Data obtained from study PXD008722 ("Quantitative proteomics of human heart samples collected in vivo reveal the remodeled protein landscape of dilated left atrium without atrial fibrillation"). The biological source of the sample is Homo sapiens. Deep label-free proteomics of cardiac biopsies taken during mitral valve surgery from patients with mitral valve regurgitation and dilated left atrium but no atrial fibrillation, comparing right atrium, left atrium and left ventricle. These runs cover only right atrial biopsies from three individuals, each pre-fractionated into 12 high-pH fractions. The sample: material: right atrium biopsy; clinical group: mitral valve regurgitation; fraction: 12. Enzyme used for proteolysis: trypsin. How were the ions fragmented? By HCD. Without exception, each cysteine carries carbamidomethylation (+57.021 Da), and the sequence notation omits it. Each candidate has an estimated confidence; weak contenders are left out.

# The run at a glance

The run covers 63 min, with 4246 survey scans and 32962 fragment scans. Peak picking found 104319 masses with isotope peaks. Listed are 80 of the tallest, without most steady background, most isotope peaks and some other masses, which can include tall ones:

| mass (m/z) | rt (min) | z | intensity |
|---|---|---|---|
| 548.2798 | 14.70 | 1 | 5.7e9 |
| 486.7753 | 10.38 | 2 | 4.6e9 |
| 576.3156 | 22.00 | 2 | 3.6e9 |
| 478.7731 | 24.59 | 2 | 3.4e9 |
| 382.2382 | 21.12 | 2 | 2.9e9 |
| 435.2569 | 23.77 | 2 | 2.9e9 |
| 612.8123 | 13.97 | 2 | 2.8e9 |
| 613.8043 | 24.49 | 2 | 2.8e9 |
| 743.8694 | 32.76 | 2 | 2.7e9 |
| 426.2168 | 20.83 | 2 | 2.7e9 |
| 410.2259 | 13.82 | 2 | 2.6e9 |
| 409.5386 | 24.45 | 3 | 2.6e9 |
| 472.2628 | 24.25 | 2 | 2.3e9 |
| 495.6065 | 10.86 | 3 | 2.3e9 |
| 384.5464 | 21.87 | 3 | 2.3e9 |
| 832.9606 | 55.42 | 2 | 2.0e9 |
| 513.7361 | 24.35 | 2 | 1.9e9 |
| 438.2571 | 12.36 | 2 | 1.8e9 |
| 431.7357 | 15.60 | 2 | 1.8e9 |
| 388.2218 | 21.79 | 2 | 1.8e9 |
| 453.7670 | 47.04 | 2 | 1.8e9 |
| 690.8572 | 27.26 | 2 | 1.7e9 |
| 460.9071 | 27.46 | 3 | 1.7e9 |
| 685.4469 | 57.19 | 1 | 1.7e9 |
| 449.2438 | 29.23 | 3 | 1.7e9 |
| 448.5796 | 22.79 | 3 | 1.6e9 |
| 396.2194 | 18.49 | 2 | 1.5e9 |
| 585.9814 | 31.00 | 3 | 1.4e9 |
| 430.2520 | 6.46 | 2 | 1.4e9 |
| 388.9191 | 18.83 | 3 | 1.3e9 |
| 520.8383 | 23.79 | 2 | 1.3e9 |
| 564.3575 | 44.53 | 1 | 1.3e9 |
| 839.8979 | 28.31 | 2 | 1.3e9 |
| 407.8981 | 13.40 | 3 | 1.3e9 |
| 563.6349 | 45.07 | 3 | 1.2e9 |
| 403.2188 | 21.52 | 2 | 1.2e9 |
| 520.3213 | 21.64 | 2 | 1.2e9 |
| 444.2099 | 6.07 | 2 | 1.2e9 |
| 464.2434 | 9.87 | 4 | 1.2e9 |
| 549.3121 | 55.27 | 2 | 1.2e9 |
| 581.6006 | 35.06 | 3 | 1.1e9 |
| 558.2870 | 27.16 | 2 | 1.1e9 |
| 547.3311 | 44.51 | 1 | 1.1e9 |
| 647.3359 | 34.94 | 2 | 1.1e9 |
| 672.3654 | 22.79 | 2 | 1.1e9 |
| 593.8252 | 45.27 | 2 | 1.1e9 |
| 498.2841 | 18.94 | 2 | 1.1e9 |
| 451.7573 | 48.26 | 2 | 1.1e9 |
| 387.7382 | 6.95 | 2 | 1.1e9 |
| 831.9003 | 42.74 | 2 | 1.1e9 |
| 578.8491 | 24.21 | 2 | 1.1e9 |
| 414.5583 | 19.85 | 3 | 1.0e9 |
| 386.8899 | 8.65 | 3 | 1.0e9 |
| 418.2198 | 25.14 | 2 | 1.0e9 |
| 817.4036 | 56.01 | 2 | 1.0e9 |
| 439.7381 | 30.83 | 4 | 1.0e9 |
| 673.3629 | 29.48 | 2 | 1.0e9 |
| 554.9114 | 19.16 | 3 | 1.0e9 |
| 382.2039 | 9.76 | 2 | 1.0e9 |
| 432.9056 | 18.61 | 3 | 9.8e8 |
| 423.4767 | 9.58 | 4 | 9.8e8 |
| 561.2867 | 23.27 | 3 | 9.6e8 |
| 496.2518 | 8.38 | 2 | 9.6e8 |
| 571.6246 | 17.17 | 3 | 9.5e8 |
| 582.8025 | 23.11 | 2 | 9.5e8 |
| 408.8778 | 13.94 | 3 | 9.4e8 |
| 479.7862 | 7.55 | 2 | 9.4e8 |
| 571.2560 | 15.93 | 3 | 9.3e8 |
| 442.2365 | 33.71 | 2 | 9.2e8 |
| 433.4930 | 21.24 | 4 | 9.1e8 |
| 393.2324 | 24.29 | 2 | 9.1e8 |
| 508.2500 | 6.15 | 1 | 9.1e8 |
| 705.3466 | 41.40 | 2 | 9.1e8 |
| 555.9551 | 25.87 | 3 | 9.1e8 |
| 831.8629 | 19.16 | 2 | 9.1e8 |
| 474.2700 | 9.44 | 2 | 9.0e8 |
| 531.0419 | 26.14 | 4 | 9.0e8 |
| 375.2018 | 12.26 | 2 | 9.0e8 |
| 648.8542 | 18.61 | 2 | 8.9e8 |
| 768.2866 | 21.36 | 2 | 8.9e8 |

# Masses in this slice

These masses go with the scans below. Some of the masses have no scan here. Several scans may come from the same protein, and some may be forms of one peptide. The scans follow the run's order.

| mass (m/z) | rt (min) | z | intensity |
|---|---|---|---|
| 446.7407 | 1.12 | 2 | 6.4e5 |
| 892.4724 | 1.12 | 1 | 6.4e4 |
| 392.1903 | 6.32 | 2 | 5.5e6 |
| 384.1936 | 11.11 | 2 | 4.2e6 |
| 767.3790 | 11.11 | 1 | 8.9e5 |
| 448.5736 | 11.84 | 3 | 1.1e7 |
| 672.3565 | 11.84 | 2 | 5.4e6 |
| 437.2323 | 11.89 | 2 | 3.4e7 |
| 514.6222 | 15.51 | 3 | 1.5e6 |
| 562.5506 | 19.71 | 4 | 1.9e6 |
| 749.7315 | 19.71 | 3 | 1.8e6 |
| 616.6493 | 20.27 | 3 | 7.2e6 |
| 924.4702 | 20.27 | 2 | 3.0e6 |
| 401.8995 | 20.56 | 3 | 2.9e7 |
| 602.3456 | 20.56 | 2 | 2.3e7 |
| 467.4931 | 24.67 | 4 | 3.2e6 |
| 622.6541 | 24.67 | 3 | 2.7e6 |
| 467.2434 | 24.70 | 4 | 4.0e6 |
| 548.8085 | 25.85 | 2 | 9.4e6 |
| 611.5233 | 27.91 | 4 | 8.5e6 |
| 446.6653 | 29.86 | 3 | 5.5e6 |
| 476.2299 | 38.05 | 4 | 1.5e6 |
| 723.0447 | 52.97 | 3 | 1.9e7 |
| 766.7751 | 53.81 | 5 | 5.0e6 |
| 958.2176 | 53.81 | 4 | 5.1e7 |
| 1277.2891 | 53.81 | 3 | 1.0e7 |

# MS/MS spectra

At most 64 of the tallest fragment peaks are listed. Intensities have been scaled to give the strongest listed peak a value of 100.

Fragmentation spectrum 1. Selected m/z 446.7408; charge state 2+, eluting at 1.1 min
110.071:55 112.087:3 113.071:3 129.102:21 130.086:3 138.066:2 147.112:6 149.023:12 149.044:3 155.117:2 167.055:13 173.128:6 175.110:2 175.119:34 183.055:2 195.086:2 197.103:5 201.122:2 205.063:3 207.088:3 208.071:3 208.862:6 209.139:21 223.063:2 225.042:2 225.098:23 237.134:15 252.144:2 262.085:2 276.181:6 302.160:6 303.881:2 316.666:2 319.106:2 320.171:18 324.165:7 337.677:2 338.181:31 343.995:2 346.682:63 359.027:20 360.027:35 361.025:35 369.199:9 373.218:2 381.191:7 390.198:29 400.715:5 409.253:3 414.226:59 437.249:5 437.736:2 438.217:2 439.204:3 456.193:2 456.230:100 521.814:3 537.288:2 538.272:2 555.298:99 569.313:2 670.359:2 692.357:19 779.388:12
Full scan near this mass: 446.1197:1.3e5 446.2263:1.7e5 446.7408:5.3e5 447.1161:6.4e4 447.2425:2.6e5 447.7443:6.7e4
Candidate: LSHVSGHR
Posterior probability: 0.99
Also possible: none found
Fragment assignments: y4 at 456.230, y5 at 555.298, y6 2+ at 346.682, imm H at 110.071, y1 at 175.119, b3 at 338.181, y7 2+ at 390.198, internal SH at 225.098, internal HV-CO at 209.139, y6 at 692.357, b3-H2O at 320.171, internal HV at 237.134, y7 at 779.388, y3 at 369.199, internal SHV at 324.165, y7-H2O 2+ at 381.191, a2 at 173.128, internal SH-CO at 197.103, b4 at 437.249, y4-NH3 at 439.204, internal SH-H2O at 207.088, a4 at 409.253, imm R-NH3 at 112.087, y6-H2O 2+ at 337.677, b2 at 201.122, y4-H2O at 438.217, y5-NH3 at 538.272, y5-H2O at 537.288, internal GH at 195.086, precursor-H2O 2+ at 437.736

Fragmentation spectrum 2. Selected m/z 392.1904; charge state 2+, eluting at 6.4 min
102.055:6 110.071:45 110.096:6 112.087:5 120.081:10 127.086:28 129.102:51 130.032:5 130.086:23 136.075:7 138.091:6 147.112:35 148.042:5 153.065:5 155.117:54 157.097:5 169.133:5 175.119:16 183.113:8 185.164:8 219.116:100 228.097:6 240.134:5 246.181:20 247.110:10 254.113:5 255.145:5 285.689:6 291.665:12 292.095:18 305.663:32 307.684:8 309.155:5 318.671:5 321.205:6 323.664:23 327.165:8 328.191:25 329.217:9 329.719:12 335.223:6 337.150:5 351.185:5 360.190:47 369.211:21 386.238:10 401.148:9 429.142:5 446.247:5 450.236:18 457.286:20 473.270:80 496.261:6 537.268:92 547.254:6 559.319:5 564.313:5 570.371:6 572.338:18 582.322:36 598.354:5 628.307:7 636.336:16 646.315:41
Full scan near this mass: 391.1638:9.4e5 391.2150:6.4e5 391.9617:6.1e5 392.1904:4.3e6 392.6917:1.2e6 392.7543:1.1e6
Candidate: M[+15.9949]VSGM[+15.9949]VK
Posterior probability: 0.99
Also possible: none found
Fragment assignments: a2 at 219.116, y5 at 537.268, y5-CH4SO at 473.270, y1-H2O at 129.102, precursor-CH4SO 2+ at 360.190, y1 at 147.112, y1-NH3 at 130.086, y2 at 246.181, internal SGM[+15.9949] at 292.095, y6-CH4SO at 572.338, y4 at 450.236, y6 at 636.336, b2 at 247.110, y4-CH4SO at 386.238, y3-CH4SO at 329.217, b2-CH4SO at 183.113, b4-CH4SO at 327.165, y6 2+ at 318.671

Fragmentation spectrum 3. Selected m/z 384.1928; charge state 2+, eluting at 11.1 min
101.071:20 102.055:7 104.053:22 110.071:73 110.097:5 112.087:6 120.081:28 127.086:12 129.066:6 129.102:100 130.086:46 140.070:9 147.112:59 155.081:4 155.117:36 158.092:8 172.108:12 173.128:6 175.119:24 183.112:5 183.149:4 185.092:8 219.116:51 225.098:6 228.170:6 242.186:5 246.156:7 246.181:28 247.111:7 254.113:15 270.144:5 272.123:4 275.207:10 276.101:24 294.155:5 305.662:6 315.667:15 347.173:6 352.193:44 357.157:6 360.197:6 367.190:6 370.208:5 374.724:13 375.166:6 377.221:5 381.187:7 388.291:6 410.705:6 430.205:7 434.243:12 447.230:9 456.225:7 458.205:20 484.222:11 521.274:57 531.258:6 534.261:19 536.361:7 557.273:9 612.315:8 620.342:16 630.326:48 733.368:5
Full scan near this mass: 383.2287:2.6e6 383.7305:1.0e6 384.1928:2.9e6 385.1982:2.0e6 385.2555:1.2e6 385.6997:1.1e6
Against scan 2, the neutral mass is about 16.00 Da lighter. Shared peaks include scan 2's b2, y1 and y2. Shifted by that mass: that scan's y4 to 434.243, y5 to 521.274, y6 to 620.342.
Candidate: M[+15.9949]VSGMVK
Posterior probability: 0.99
Also possible: none found
Fragment assignments: y1-H2O at 129.102, y1 at 147.112, y5 at 521.274, a2 at 219.116, y1-NH3 at 130.086, precursor-CH4SO 2+ at 352.193, y2 at 246.181, internal SGM at 276.101, imm M at 104.053, b5-CH4SO at 458.205, y6 at 620.342, y4 at 434.243, b6-CH4SO at 557.273, b2 at 247.111, y2-H2O at 228.170, internal VSGM at 375.166, y3-NH3 at 360.197, y3 at 377.221, b3-CH4SO at 270.144, b2-CH4SO at 183.112

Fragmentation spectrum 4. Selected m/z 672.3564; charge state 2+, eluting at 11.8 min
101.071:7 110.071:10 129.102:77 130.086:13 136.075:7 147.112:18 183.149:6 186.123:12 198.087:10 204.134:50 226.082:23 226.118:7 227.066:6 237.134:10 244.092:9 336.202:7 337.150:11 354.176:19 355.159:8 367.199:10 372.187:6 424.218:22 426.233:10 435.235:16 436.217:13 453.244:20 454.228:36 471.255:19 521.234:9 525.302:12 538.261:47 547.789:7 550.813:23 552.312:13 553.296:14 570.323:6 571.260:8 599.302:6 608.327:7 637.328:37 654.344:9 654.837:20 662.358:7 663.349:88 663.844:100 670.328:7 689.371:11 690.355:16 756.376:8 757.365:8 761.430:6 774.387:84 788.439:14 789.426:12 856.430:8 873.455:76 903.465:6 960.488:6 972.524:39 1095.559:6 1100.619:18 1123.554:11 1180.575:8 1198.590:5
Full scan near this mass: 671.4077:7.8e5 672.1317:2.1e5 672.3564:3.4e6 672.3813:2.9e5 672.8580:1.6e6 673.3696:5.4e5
Candidate: QN[+0.9840]KVVHVNGYGK
Posterior probability: 0.99
Also possible: none found
Fragment assignments: precursor-NH3 2+ at 663.844, precursor-H2O 2+ at 663.349, y7 at 774.387, y1-H2O at 129.102, y8 at 873.455, y2 at 204.134, y5 at 538.261, y9 at 972.524, y6 at 637.328, b4-NH3 at 454.228, y10 2+ at 550.813, b2-H2O at 226.082, y4 at 424.218, b4-H2O at 453.244, b3-H2O at 354.176, b4 at 471.255, y10 at 1100.619, y1 at 147.112, b6-NH3 at 690.355, b7-H2O at 788.439, b5-NH3 at 553.296, b5-H2O at 552.312, y1-NH3 at 130.086, y2-H2O at 186.123, b7-NH3 at 789.426, b6-H2O at 689.371, b10-NH3 at 1123.554, imm H at 110.071, y3 at 367.199, internal VH at 237.134, b2 at 244.092, y5-NH3 at 521.234, y7-NH3 at 757.365, y8-NH3 at 856.430, b11-NH3 at 1180.575, b3-NH3 at 355.159, internal VVH at 336.202, imm Y at 136.075, y11 2+ at 608.327, a1 at 101.071, b8-NH3 at 903.465, b5 at 570.323, b2-NH3 at 227.066, b3 at 372.187, b11 2+ at 599.302, b9-NH3 at 960.488

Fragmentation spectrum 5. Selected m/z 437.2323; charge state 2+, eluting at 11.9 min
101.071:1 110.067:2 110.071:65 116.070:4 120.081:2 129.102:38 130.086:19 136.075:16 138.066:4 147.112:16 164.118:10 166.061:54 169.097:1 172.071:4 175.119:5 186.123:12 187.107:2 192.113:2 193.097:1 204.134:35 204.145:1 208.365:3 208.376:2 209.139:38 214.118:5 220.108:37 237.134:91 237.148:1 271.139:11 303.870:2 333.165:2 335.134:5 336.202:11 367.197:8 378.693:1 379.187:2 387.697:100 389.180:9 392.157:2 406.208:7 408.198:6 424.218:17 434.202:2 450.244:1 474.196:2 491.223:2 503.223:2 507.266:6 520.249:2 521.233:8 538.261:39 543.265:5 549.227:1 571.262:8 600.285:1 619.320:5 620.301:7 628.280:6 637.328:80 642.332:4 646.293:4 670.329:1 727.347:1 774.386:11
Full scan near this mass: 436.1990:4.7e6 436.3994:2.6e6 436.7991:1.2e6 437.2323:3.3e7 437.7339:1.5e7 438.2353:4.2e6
Compared with scan 4, the neutral mass is about 470.25 Da lighter. Recurring here: scan 4's y1, y2, y3, y4, y5, y6 and y7.
Candidate: VHVNGYGK
Posterior probability: 0.99
Also possible: none found
Fragment assignments: y7 2+ at 387.697, b2 at 237.134, y6 at 637.328, imm H at 110.071, y5 at 538.261, y1-H2O at 129.102, a2 at 209.139, y2 at 204.134, y1-NH3 at 130.086, y4 at 424.218, y1 at 147.112, imm Y at 136.075, y2-H2O at 186.123, y7 at 774.386, internal VNG at 271.139, b3 at 336.202, y3 at 367.197, y5-NH3 at 521.233, y4-H2O at 406.208, y6-NH3 at 620.301, internal HVNG at 408.198, b5 at 507.266, internal NGY at 335.134, internal VN at 214.118, internal NG at 172.071, a6 at 642.332, y2-NH3 at 187.107, internal VNGY at 434.202, y7-NH3 2+ at 379.187, internal NGYG at 392.157, b6 at 670.329, b7 at 727.347, b4 at 450.244

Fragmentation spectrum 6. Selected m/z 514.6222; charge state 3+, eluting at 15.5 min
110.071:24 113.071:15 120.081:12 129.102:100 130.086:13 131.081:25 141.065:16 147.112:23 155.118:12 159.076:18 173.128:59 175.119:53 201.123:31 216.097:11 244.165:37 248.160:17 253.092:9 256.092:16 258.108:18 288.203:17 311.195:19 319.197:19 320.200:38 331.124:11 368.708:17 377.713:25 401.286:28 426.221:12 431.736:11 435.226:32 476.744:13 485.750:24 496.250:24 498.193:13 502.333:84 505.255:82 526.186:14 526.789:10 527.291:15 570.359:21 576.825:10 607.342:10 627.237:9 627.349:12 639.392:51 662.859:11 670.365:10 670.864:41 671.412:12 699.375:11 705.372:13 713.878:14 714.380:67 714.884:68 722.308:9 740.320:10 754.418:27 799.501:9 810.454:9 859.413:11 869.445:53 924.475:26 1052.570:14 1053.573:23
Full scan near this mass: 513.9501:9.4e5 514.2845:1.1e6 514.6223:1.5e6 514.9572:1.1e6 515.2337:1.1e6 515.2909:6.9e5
Candidate: ISQDADLKTPTKPK
Posterior probability: 0.99
Also possible: none found
Fragment assignments: y1-H2O at 129.102, y13 2+ at 714.884, a2 at 173.128, y2 at 244.165, b2 at 201.123, y1 at 147.112, y5 at 570.359, y1-NH3 at 130.086, y6 at 671.412, y12-NH3 2+ at 662.859, y11 2+ at 607.342, y7 at 799.501

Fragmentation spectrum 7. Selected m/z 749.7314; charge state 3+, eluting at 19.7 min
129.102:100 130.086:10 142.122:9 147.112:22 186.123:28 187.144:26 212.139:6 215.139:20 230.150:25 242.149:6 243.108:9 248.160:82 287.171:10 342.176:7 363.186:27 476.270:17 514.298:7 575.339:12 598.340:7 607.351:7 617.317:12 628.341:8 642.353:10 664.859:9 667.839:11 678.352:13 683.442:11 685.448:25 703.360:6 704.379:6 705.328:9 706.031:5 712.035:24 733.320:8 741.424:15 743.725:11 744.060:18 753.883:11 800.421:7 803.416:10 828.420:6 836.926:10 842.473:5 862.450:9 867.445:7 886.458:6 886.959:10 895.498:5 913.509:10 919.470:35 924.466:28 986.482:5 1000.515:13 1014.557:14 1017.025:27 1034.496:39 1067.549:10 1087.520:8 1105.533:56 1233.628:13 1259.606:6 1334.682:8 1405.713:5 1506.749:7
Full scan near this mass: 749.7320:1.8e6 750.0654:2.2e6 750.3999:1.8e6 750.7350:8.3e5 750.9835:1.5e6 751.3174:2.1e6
Candidate: ITGKNQVTATKADGGTQ[+0.9840]VIDTK
Posterior probability: 0.99
Also possible: none found
Fragment assignments: y1-H2O at 129.102, y2 at 248.160, y11 at 1105.533, y10 at 1034.496, y9 at 919.470, internal GK at 186.123, y18 2+ at 924.466, y3 at 363.186, y20 2+ at 1017.025, a2 at 187.144, y2-H2O at 230.150, y21 3+ at 712.035, y1 at 147.112, b2 at 215.139, precursor-NH3 3+ at 744.060, y4 at 476.270, b7 at 741.424, b10 at 1014.557, y12 at 1233.628, b20 2+ at 1000.515, y20 3+ at 678.352, y12 2+ at 617.317, y5 at 575.339, y13 2+ at 667.839, y15 2+ at 753.883, precursor-H2O 3+ at 743.725, b18 2+ M+1 at 886.959, b9 at 913.509, y1-NH3 at 130.086, y21 2+ at 1067.549, y16 2+ at 803.416, b6 at 642.353, internal TGK at 287.171, b17 2+ at 836.926, b13 2+ at 664.859, internal NQ at 243.108, y8 at 862.450, y11-H2O at 1087.520, y13 at 1334.682, b12 2+ at 607.351, y15 at 1506.749, y17 2+ at 867.445, b12-H2O 2+ at 598.340, b5 at 514.298, internal NQV at 342.176, b18 2+ at 886.458, b17-NH3 2+ at 828.420, y6 at 704.379, y14 2+ at 703.360, b8 at 842.473, b9-H2O at 895.498, y14 at 1405.713

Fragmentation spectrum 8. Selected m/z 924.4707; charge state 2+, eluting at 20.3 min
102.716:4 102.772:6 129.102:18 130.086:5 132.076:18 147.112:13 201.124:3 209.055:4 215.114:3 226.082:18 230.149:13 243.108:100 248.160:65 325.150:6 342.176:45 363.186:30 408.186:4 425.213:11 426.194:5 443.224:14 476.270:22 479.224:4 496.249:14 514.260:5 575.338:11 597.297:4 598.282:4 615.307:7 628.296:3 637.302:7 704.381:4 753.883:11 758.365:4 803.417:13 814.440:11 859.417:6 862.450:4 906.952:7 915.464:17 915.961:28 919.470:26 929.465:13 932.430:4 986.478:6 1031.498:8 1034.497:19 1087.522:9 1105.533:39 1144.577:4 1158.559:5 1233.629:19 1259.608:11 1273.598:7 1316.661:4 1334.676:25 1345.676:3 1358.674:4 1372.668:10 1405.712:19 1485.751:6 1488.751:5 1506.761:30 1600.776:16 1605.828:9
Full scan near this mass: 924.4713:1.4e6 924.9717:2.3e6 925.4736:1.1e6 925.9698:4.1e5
Relative to scan 7, this peptide measures about 399.25 Da lighter. Recurring here: scan 7's y10, y11, y12, y13, y14, y15, y15 2+ and y16 2+. Moved by the same mass: scan 7's b6 to 243.108 (b2 here), b7 to 342.176 (b3 here), b8 to 443.224 (b4 here), b9 to 514.260 (b5 here), b10 to 615.307 (b6 here).
Candidate: NQVTATKADGGTQ[+0.9840]VIDTK
Posterior probability: 0.99
Also possible: none found
Fragment assignments: b2 at 243.108, y2 at 248.160, b3 at 342.176, y11 at 1105.533, y15 at 1506.761, y3 at 363.186, precursor-NH3 2+ at 915.961, y9 at 919.470, y13 at 1334.676, y4 at 476.270, y12 at 1233.629, y10 at 1034.497, y14 at 1405.712, b2-NH3 at 226.082, y1-H2O at 129.102, precursor-H2O 2+ at 915.464, b16 at 1600.776, b4 at 443.224, b5-H2O at 496.249, y16 2+ at 803.417, y2-H2O at 230.149, y1 at 147.112, b9 at 929.465, y5 at 575.338, y15 2+ at 753.883, b8 at 814.440, b4-H2O at 425.213, b14 at 1372.668, y16 at 1605.828, y11-H2O at 1087.522, b6 at 615.307, b13 at 1273.598, b13 2+ at 637.302, b15 at 1485.751, b3-NH3 at 325.150, b10 at 986.478, y15-H2O at 1488.751, b5 at 514.260, b4-NH3 at 426.194, y1-NH3 at 130.086, b6-H2O at 597.297, y8 at 862.450, y6 at 704.381, y13-H2O at 1316.661, b6-NH3 at 598.282, a2 at 215.114, internal VT at 201.124, b13-H2O 2+ at 628.296

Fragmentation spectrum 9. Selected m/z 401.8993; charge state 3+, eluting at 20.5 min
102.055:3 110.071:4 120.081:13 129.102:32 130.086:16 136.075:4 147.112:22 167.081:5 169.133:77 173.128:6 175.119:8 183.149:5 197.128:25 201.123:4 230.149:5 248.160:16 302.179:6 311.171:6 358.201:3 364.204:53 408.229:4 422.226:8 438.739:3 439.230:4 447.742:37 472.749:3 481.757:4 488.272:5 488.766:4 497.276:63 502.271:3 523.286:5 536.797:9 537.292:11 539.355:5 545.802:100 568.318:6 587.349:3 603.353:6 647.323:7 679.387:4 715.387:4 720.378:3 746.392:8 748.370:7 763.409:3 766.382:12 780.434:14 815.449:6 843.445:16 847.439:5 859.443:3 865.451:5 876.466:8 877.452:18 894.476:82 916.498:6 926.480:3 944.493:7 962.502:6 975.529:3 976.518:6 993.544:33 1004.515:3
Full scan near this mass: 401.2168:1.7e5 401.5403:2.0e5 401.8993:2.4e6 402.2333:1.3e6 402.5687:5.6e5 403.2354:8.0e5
Candidate: IPVNTRFQTK
Posterior probability: 0.99
Also possible: none found
Fragment assignments: y9 2+ at 545.802, y7 at 894.476, internal PV-CO at 169.133, y8 2+ at 497.276, y9 3+ at 364.204, y7 2+ at 447.742, y8 at 993.544, y1-H2O at 129.102, internal PV at 197.128, y1 at 147.112, y7-NH3 at 877.452, y2 at 248.160, y1-NH3 at 130.086, y6 at 780.434, imm F at 120.081, y9-NH3 2+ at 537.292, y9-H2O 2+ at 536.797, y7-H2O at 876.466, y8-NH3 at 976.518, internal PVN at 311.171, internal PVNTR at 568.318, y2-H2O at 230.149, y4 at 523.286, y8-H2O 2+ at 488.272, a2 at 183.149, internal PVNTRF at 715.387, y8-NH3 2+ at 488.766, y5 at 679.387, y7-NH3 2+ at 439.230, y7-H2O 2+ at 438.739, y8-H2O at 975.529, y6-NH3 at 763.409

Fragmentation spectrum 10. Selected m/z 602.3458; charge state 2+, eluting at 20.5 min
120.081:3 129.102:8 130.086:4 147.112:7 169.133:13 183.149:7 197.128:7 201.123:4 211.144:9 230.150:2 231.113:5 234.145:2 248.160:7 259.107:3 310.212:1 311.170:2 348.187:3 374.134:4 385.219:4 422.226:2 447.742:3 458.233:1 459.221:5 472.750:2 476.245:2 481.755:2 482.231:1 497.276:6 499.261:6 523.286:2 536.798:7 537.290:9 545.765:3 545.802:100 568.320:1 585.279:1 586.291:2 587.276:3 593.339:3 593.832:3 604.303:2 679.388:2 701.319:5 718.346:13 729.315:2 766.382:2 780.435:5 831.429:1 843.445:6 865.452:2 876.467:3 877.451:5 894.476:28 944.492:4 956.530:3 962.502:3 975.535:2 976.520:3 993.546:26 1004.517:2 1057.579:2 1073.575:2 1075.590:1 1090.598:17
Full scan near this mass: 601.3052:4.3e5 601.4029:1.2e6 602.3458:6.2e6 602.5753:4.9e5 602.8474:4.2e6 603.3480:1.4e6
The same neutral mass as scan 9, in a different charge state and at about the same time. Shared peaks include that scan's y4, y5, y6, y7, y7 2+, y8, y8 2+ and y9 2+.
Candidate: IPVNTRFQTK
Posterior probability: 0.99
Also possible: none found
Fragment assignments: y9 2+ at 545.802, y7 at 894.476, y8 at 993.546, y9 at 1090.598, internal PV-CO at 169.133, y9-NH3 2+ at 537.290, b2 at 211.144, y1-H2O at 129.102, a2 at 183.149, y1 at 147.112, y9-H2O 2+ at 536.798, internal PV at 197.128, y2 at 248.160, y8 2+ at 497.276, y7-NH3 at 877.451, y6 at 780.435, y1-NH3 at 130.086, b8 at 956.530, precursor-NH3 2+ at 593.832, y7 2+ at 447.742, y8-NH3 at 976.520, precursor-H2O 2+ at 593.339, imm F at 120.081, y7-H2O at 876.467, internal PVN at 311.170, y4 at 523.286, y5 at 679.388, y9-NH3 at 1073.575, b9 at 1057.579, y2-H2O at 230.150, y8-H2O at 975.535, internal PVNTR at 568.320, b3 at 310.212

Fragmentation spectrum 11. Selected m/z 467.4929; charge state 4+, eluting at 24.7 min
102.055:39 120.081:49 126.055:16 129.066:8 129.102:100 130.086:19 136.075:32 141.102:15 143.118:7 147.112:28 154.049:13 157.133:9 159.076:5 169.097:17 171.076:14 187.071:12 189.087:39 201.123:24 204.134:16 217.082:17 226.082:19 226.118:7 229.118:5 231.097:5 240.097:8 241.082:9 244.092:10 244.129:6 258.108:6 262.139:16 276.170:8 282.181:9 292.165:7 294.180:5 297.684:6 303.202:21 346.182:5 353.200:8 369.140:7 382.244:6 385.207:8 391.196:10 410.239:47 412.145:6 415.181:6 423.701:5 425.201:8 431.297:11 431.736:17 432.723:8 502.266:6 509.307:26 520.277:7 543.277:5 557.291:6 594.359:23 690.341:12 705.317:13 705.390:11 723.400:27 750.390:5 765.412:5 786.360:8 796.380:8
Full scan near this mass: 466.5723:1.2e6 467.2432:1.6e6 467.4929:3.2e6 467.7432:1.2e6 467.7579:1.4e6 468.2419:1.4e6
Candidate: SEEQLKEEGIEYKVGK as its M+1 isotope
Posterior probability: 0.90
Also possible: none found
Fragment assignments: y1-H2O at 129.102, a2 at 189.087, imm E at 102.055, imm Y at 136.075, y1 at 147.112, y6 at 723.400, y5 at 594.359, y3 at 303.202, y1-NH3 at 130.086, b2 at 217.082, y2 at 204.134, y6-H2O at 705.390, y4 at 431.297, y6-H2O 2+ at 353.200, internal EYKV at 520.277, y5 2+ at 297.684

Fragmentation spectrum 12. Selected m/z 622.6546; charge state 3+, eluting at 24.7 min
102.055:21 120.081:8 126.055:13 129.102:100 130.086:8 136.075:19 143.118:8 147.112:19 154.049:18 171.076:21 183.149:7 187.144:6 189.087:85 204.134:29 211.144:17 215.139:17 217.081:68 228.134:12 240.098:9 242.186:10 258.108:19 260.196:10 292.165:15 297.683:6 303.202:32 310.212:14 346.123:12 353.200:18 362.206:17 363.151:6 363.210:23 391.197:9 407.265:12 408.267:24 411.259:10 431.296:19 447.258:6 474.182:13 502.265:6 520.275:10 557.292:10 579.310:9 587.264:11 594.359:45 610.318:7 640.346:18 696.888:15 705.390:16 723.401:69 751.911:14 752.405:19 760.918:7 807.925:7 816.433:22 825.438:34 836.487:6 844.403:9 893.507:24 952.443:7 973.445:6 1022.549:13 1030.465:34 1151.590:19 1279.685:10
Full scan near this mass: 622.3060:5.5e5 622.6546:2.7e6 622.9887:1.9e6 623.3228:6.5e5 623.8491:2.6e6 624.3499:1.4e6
Candidate: SEEQLKEEGIEYKVGK
Posterior probability: 0.99
Also possible: none found
Fragment assignments: y1-H2O at 129.102, a2 at 189.087, y6 at 723.401, b2 at 217.081, y5 at 594.359, y14 2+ at 825.438, b9 at 1030.465, y3 at 303.202, y2 at 204.134, y8 at 893.507, y14-H2O 2+ at 816.433, imm E at 102.055, y10 at 1151.590, internal EQ at 258.108, y1 at 147.112, imm Y at 136.075, y4 at 431.296, y13-NH3 2+ at 752.405, y6-H2O 2+ at 353.200, y11 2+ at 640.346, y6 2+ at 362.206, y6-H2O at 705.390, internal YK at 292.165, y12 2+ at 696.888, y13-H2O 2+ at 751.911, y9 at 1022.549, b4 at 474.182, b3 at 346.123, b5 at 587.264, internal EYKV at 520.275, internal LK at 242.186, y11 at 1279.685, internal EQ-H2O at 240.098, b7 at 844.403, y1-NH3 at 130.086, y13 2+ at 760.918, y8 2+ at 447.258, y7 at 836.487, y5 2+ at 297.683, b8 at 973.445

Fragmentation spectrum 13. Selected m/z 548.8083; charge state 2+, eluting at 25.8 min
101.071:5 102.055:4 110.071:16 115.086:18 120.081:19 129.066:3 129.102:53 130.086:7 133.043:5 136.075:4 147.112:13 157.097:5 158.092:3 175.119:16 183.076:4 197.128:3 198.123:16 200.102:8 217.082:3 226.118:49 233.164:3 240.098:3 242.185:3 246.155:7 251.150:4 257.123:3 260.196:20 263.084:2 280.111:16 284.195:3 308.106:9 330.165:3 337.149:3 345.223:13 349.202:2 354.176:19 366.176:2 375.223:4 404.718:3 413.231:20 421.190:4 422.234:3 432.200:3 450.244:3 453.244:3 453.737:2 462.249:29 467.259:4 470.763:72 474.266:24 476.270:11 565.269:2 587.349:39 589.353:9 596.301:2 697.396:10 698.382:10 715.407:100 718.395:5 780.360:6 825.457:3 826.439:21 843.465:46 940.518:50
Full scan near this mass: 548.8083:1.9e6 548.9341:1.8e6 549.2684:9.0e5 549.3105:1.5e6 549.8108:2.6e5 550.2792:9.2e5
Candidate: GVPQQIEVAR
Posterior probability: 0.99
Also possible: none found
Fragment assignments: y6 at 715.407, y8 2+ at 470.763, a2 at 129.102, y8 at 940.518, internal PQ at 226.118, y7 at 843.465, y5 at 587.349, y8-NH3 2+ at 462.249, y4 at 474.266, y7-NH3 at 826.439, y7-H2O 2+ at 413.231, internal PQQ at 354.176, y1 at 175.119, internal PQ-CO at 198.123, y3 at 345.223, y6-NH3 at 698.382, y6-H2O at 697.396, y2 at 246.155, imm Q at 101.071, b2 at 157.097, internal PQQI at 467.259, imm E at 102.055, y7-H2O at 825.457, y7 2+ at 422.234, internal QQ at 257.123, internal VPQQ at 453.244, y1-NH3 at 158.092, internal VP at 197.128, internal PQQIE at 596.301, y6-H2O 2+ at 349.202
Likely co-fragmented peptide: AQLHDTNM[+15.9949]ELTDLK [z=3] - y1 at 147.112, b2 at 200.102, y2 at 260.196, y3 at 375.223, b4 at 450.244, y4 at 476.270, b5 at 565.269, y5 at 589.353, y6 at 718.395, b7 at 780.360

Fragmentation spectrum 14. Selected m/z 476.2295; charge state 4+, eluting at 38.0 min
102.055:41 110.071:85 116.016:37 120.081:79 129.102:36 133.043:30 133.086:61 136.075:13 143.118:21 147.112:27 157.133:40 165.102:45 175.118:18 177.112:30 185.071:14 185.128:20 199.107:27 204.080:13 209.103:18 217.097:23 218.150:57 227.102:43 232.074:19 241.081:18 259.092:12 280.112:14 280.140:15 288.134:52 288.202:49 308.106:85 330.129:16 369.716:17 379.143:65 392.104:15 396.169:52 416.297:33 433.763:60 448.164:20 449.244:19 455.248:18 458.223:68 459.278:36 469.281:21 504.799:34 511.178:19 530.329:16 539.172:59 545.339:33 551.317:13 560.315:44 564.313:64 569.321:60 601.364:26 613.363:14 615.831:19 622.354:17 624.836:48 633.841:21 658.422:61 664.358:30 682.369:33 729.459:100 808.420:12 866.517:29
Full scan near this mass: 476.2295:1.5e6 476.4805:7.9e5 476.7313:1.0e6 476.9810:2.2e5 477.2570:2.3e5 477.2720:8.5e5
Candidate: FCACPEEAAHALELRK
Posterior probability: 0.99
Also possible: none found
Fragment assignments: y6 at 729.459, imm H at 110.071, b2 at 308.106, imm F at 120.081, b3 at 379.143, y5 at 658.422, y7 2+ at 433.763, y10 2+ at 569.321, b4 at 539.172, y11-H2O 2+ at 624.836, y10-H2O 2+ at 560.315, internal PE at 227.102, imm E at 102.055, internal AL-CO at 157.133, y1-H2O at 129.102, y9 2+ at 504.799, y3 at 416.297, y12 2+ at 682.369, y4 at 545.339, imm C(cam) at 133.043, y7 at 866.517, y1 at 147.112, internal PE-CO at 199.107, y11 2+ at 633.841, y8 2+ at 469.281, internal AL at 185.128, a4 at 511.178, internal CA at 232.074, internal AH at 209.103, internal EE-H2O at 241.081, y12 3+ at 455.248, internal EEA at 330.129, internal AAH at 280.140, internal CAC at 392.104, a2 at 280.112, internal CA-CO at 204.080, internal EE at 259.092

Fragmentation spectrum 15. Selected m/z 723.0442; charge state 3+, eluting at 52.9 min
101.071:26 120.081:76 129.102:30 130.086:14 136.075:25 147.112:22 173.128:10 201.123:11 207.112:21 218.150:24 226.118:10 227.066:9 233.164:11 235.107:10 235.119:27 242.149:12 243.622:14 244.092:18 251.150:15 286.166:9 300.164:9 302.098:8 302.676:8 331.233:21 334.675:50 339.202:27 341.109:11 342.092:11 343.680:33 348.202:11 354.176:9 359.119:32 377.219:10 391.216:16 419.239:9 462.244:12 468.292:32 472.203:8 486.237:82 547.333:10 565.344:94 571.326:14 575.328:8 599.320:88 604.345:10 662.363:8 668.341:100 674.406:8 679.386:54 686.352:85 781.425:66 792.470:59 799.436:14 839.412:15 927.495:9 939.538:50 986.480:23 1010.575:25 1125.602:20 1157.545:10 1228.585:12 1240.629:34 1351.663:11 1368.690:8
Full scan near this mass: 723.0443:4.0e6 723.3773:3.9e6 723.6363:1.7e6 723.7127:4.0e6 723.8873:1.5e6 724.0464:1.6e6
Candidate: none found

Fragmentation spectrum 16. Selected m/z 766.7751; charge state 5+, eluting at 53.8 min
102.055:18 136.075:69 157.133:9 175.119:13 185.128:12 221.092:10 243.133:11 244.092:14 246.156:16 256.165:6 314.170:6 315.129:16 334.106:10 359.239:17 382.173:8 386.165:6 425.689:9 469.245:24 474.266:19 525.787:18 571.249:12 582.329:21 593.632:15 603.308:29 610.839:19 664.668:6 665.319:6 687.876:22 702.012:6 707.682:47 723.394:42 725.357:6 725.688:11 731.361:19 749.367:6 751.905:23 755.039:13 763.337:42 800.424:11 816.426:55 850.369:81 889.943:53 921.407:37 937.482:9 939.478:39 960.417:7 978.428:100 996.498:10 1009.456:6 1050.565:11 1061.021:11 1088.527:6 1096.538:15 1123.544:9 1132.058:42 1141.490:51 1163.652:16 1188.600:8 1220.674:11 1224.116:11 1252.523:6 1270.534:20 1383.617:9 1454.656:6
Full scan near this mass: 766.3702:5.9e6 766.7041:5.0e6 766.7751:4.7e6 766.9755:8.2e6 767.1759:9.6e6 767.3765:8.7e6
Candidate: STDRVLGAHILGPGAGEM[+15.9949]VNEAALALEYGASCEDIAR
Posterior probability: 0.99
Also possible: none found
Fragment assignments: y9 at 978.428, y7 at 850.369, imm Y at 136.075, b17 2+ at 816.426, b18 2+ at 889.943, y10 at 1141.490, b21 3+ at 707.682, b23 2+ at 1132.058, b15 2+ at 723.394, y6 at 763.337, b19 2+ at 939.478, y8 at 921.407, y5 at 603.308, b9 2+ at 469.245, b16 2+ at 751.905, b14 2+ at 687.876, b11 2+ at 582.329, y11 at 1270.534, b22 3+ at 731.361, b12 2+ at 610.839, y4 at 474.266, b10 2+ at 525.787, imm E at 102.055, y3 at 359.239, y2 at 246.156, b11 at 1163.652, internal NEA at 315.129, b22 2+ at 1096.538, b18 3+ at 593.632, internal NE at 244.092, y1 at 175.119, b23 3+ at 755.039, y10 2+ at 571.249, internal AL at 185.128, b10 at 1050.565, internal LE at 243.133, b21 2+ at 1061.021, b12 at 1220.674, b8 at 800.424, b25 2+ at 1224.116, internal GEM[+15.9949] at 334.106, internal YG at 221.092, b20 2+ at 996.498, y7 2+ at 425.689, y12 at 1383.617, b9 at 937.482, b23-NH3 2+ at 1123.544, internal AL-CO at 157.133, b24 2+ at 1188.600, y6 2+ at 382.173, y9-H2O at 960.417, y13 at 1454.656, b20 3+ at 664.668, internal AAL at 256.165, internal ALE at 314.170, internal NEAA at 386.165, y11-H2O at 1252.523, y36 5+ at 749.367

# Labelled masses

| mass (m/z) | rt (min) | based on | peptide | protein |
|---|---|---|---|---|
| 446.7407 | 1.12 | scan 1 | LSHVSGHR | SARS2 |
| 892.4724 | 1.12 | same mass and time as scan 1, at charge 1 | LSHVSGHR | SARS2 |
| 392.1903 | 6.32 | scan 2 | M[+15.9949]VSGM[+15.9949]VK | KARS1 |
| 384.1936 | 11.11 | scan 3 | M[+15.9949]VSGMVK | KARS1 |
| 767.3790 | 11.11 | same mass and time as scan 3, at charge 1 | M[+15.9949]VSGMVK | KARS1 |
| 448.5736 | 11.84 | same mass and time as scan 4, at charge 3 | QN[+0.9840]KVVHVNGYGK | DLD |
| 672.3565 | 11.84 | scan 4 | QN[+0.9840]KVVHVNGYGK | DLD |
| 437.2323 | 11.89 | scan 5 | VHVNGYGK | DLD |
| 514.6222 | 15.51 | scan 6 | ISQDADLKTPTKPK | RAI14 |
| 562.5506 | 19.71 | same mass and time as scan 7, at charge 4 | ITGKNQVTATKADGGTQ[+0.9840]VIDTK | DLD |
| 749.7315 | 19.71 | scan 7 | ITGKNQVTATKADGGTQ[+0.9840]VIDTK | DLD |
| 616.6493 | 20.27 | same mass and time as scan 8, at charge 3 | NQVTATKADGGTQ[+0.9840]VIDTK | DLD |
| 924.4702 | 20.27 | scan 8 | NQVTATKADGGTQ[+0.9840]VIDTK | DLD |
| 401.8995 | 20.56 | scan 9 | IPVNTRFQTK | DLD |
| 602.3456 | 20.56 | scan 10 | IPVNTRFQTK | DLD |
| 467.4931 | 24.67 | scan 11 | SEEQLKEEGIEYKVGK as its M+1 isotope | DLD |
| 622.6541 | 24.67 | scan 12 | SEEQLKEEGIEYKVGK | DLD |
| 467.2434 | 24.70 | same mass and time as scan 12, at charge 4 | SEEQLKEEGIEYKVGK | DLD |
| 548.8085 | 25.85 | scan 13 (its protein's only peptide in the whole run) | GVPQQIEVAR | FUBP3 (rests on one peptide) |
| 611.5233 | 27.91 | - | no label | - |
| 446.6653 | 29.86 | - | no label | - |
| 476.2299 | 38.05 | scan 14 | FCACPEEAAHALELRK | SARS2 |
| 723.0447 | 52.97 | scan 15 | no label | - |
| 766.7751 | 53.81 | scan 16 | STDRVLGAHILGPGAGEM[+15.9949]VNEAALALEYGASCEDIAR | DLD |
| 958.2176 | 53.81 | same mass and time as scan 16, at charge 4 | STDRVLGAHILGPGAGEM[+15.9949]VNEAALALEYGASCEDIAR | DLD |
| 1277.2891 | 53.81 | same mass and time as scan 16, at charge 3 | STDRVLGAHILGPGAGEM[+15.9949]VNEAALALEYGASCEDIAR | DLD |

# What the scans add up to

- Scans 1 and 14: 2 peptides of Serine--tRNA ligase, mitochondrial (SARS2, Q9NP81). These scans cover residues 63-78 and 220-227 of its 518 residues.
- Scans 4, 5, 7, 8, 9, 10, 11, 12 and 16: 7 peptides of Dihydrolipoyl dehydrogenase, mitochondrial (DLD, P09622). These scans cover residues 144-177, 337-346, 405-420 and 446-482 of its 509 residues.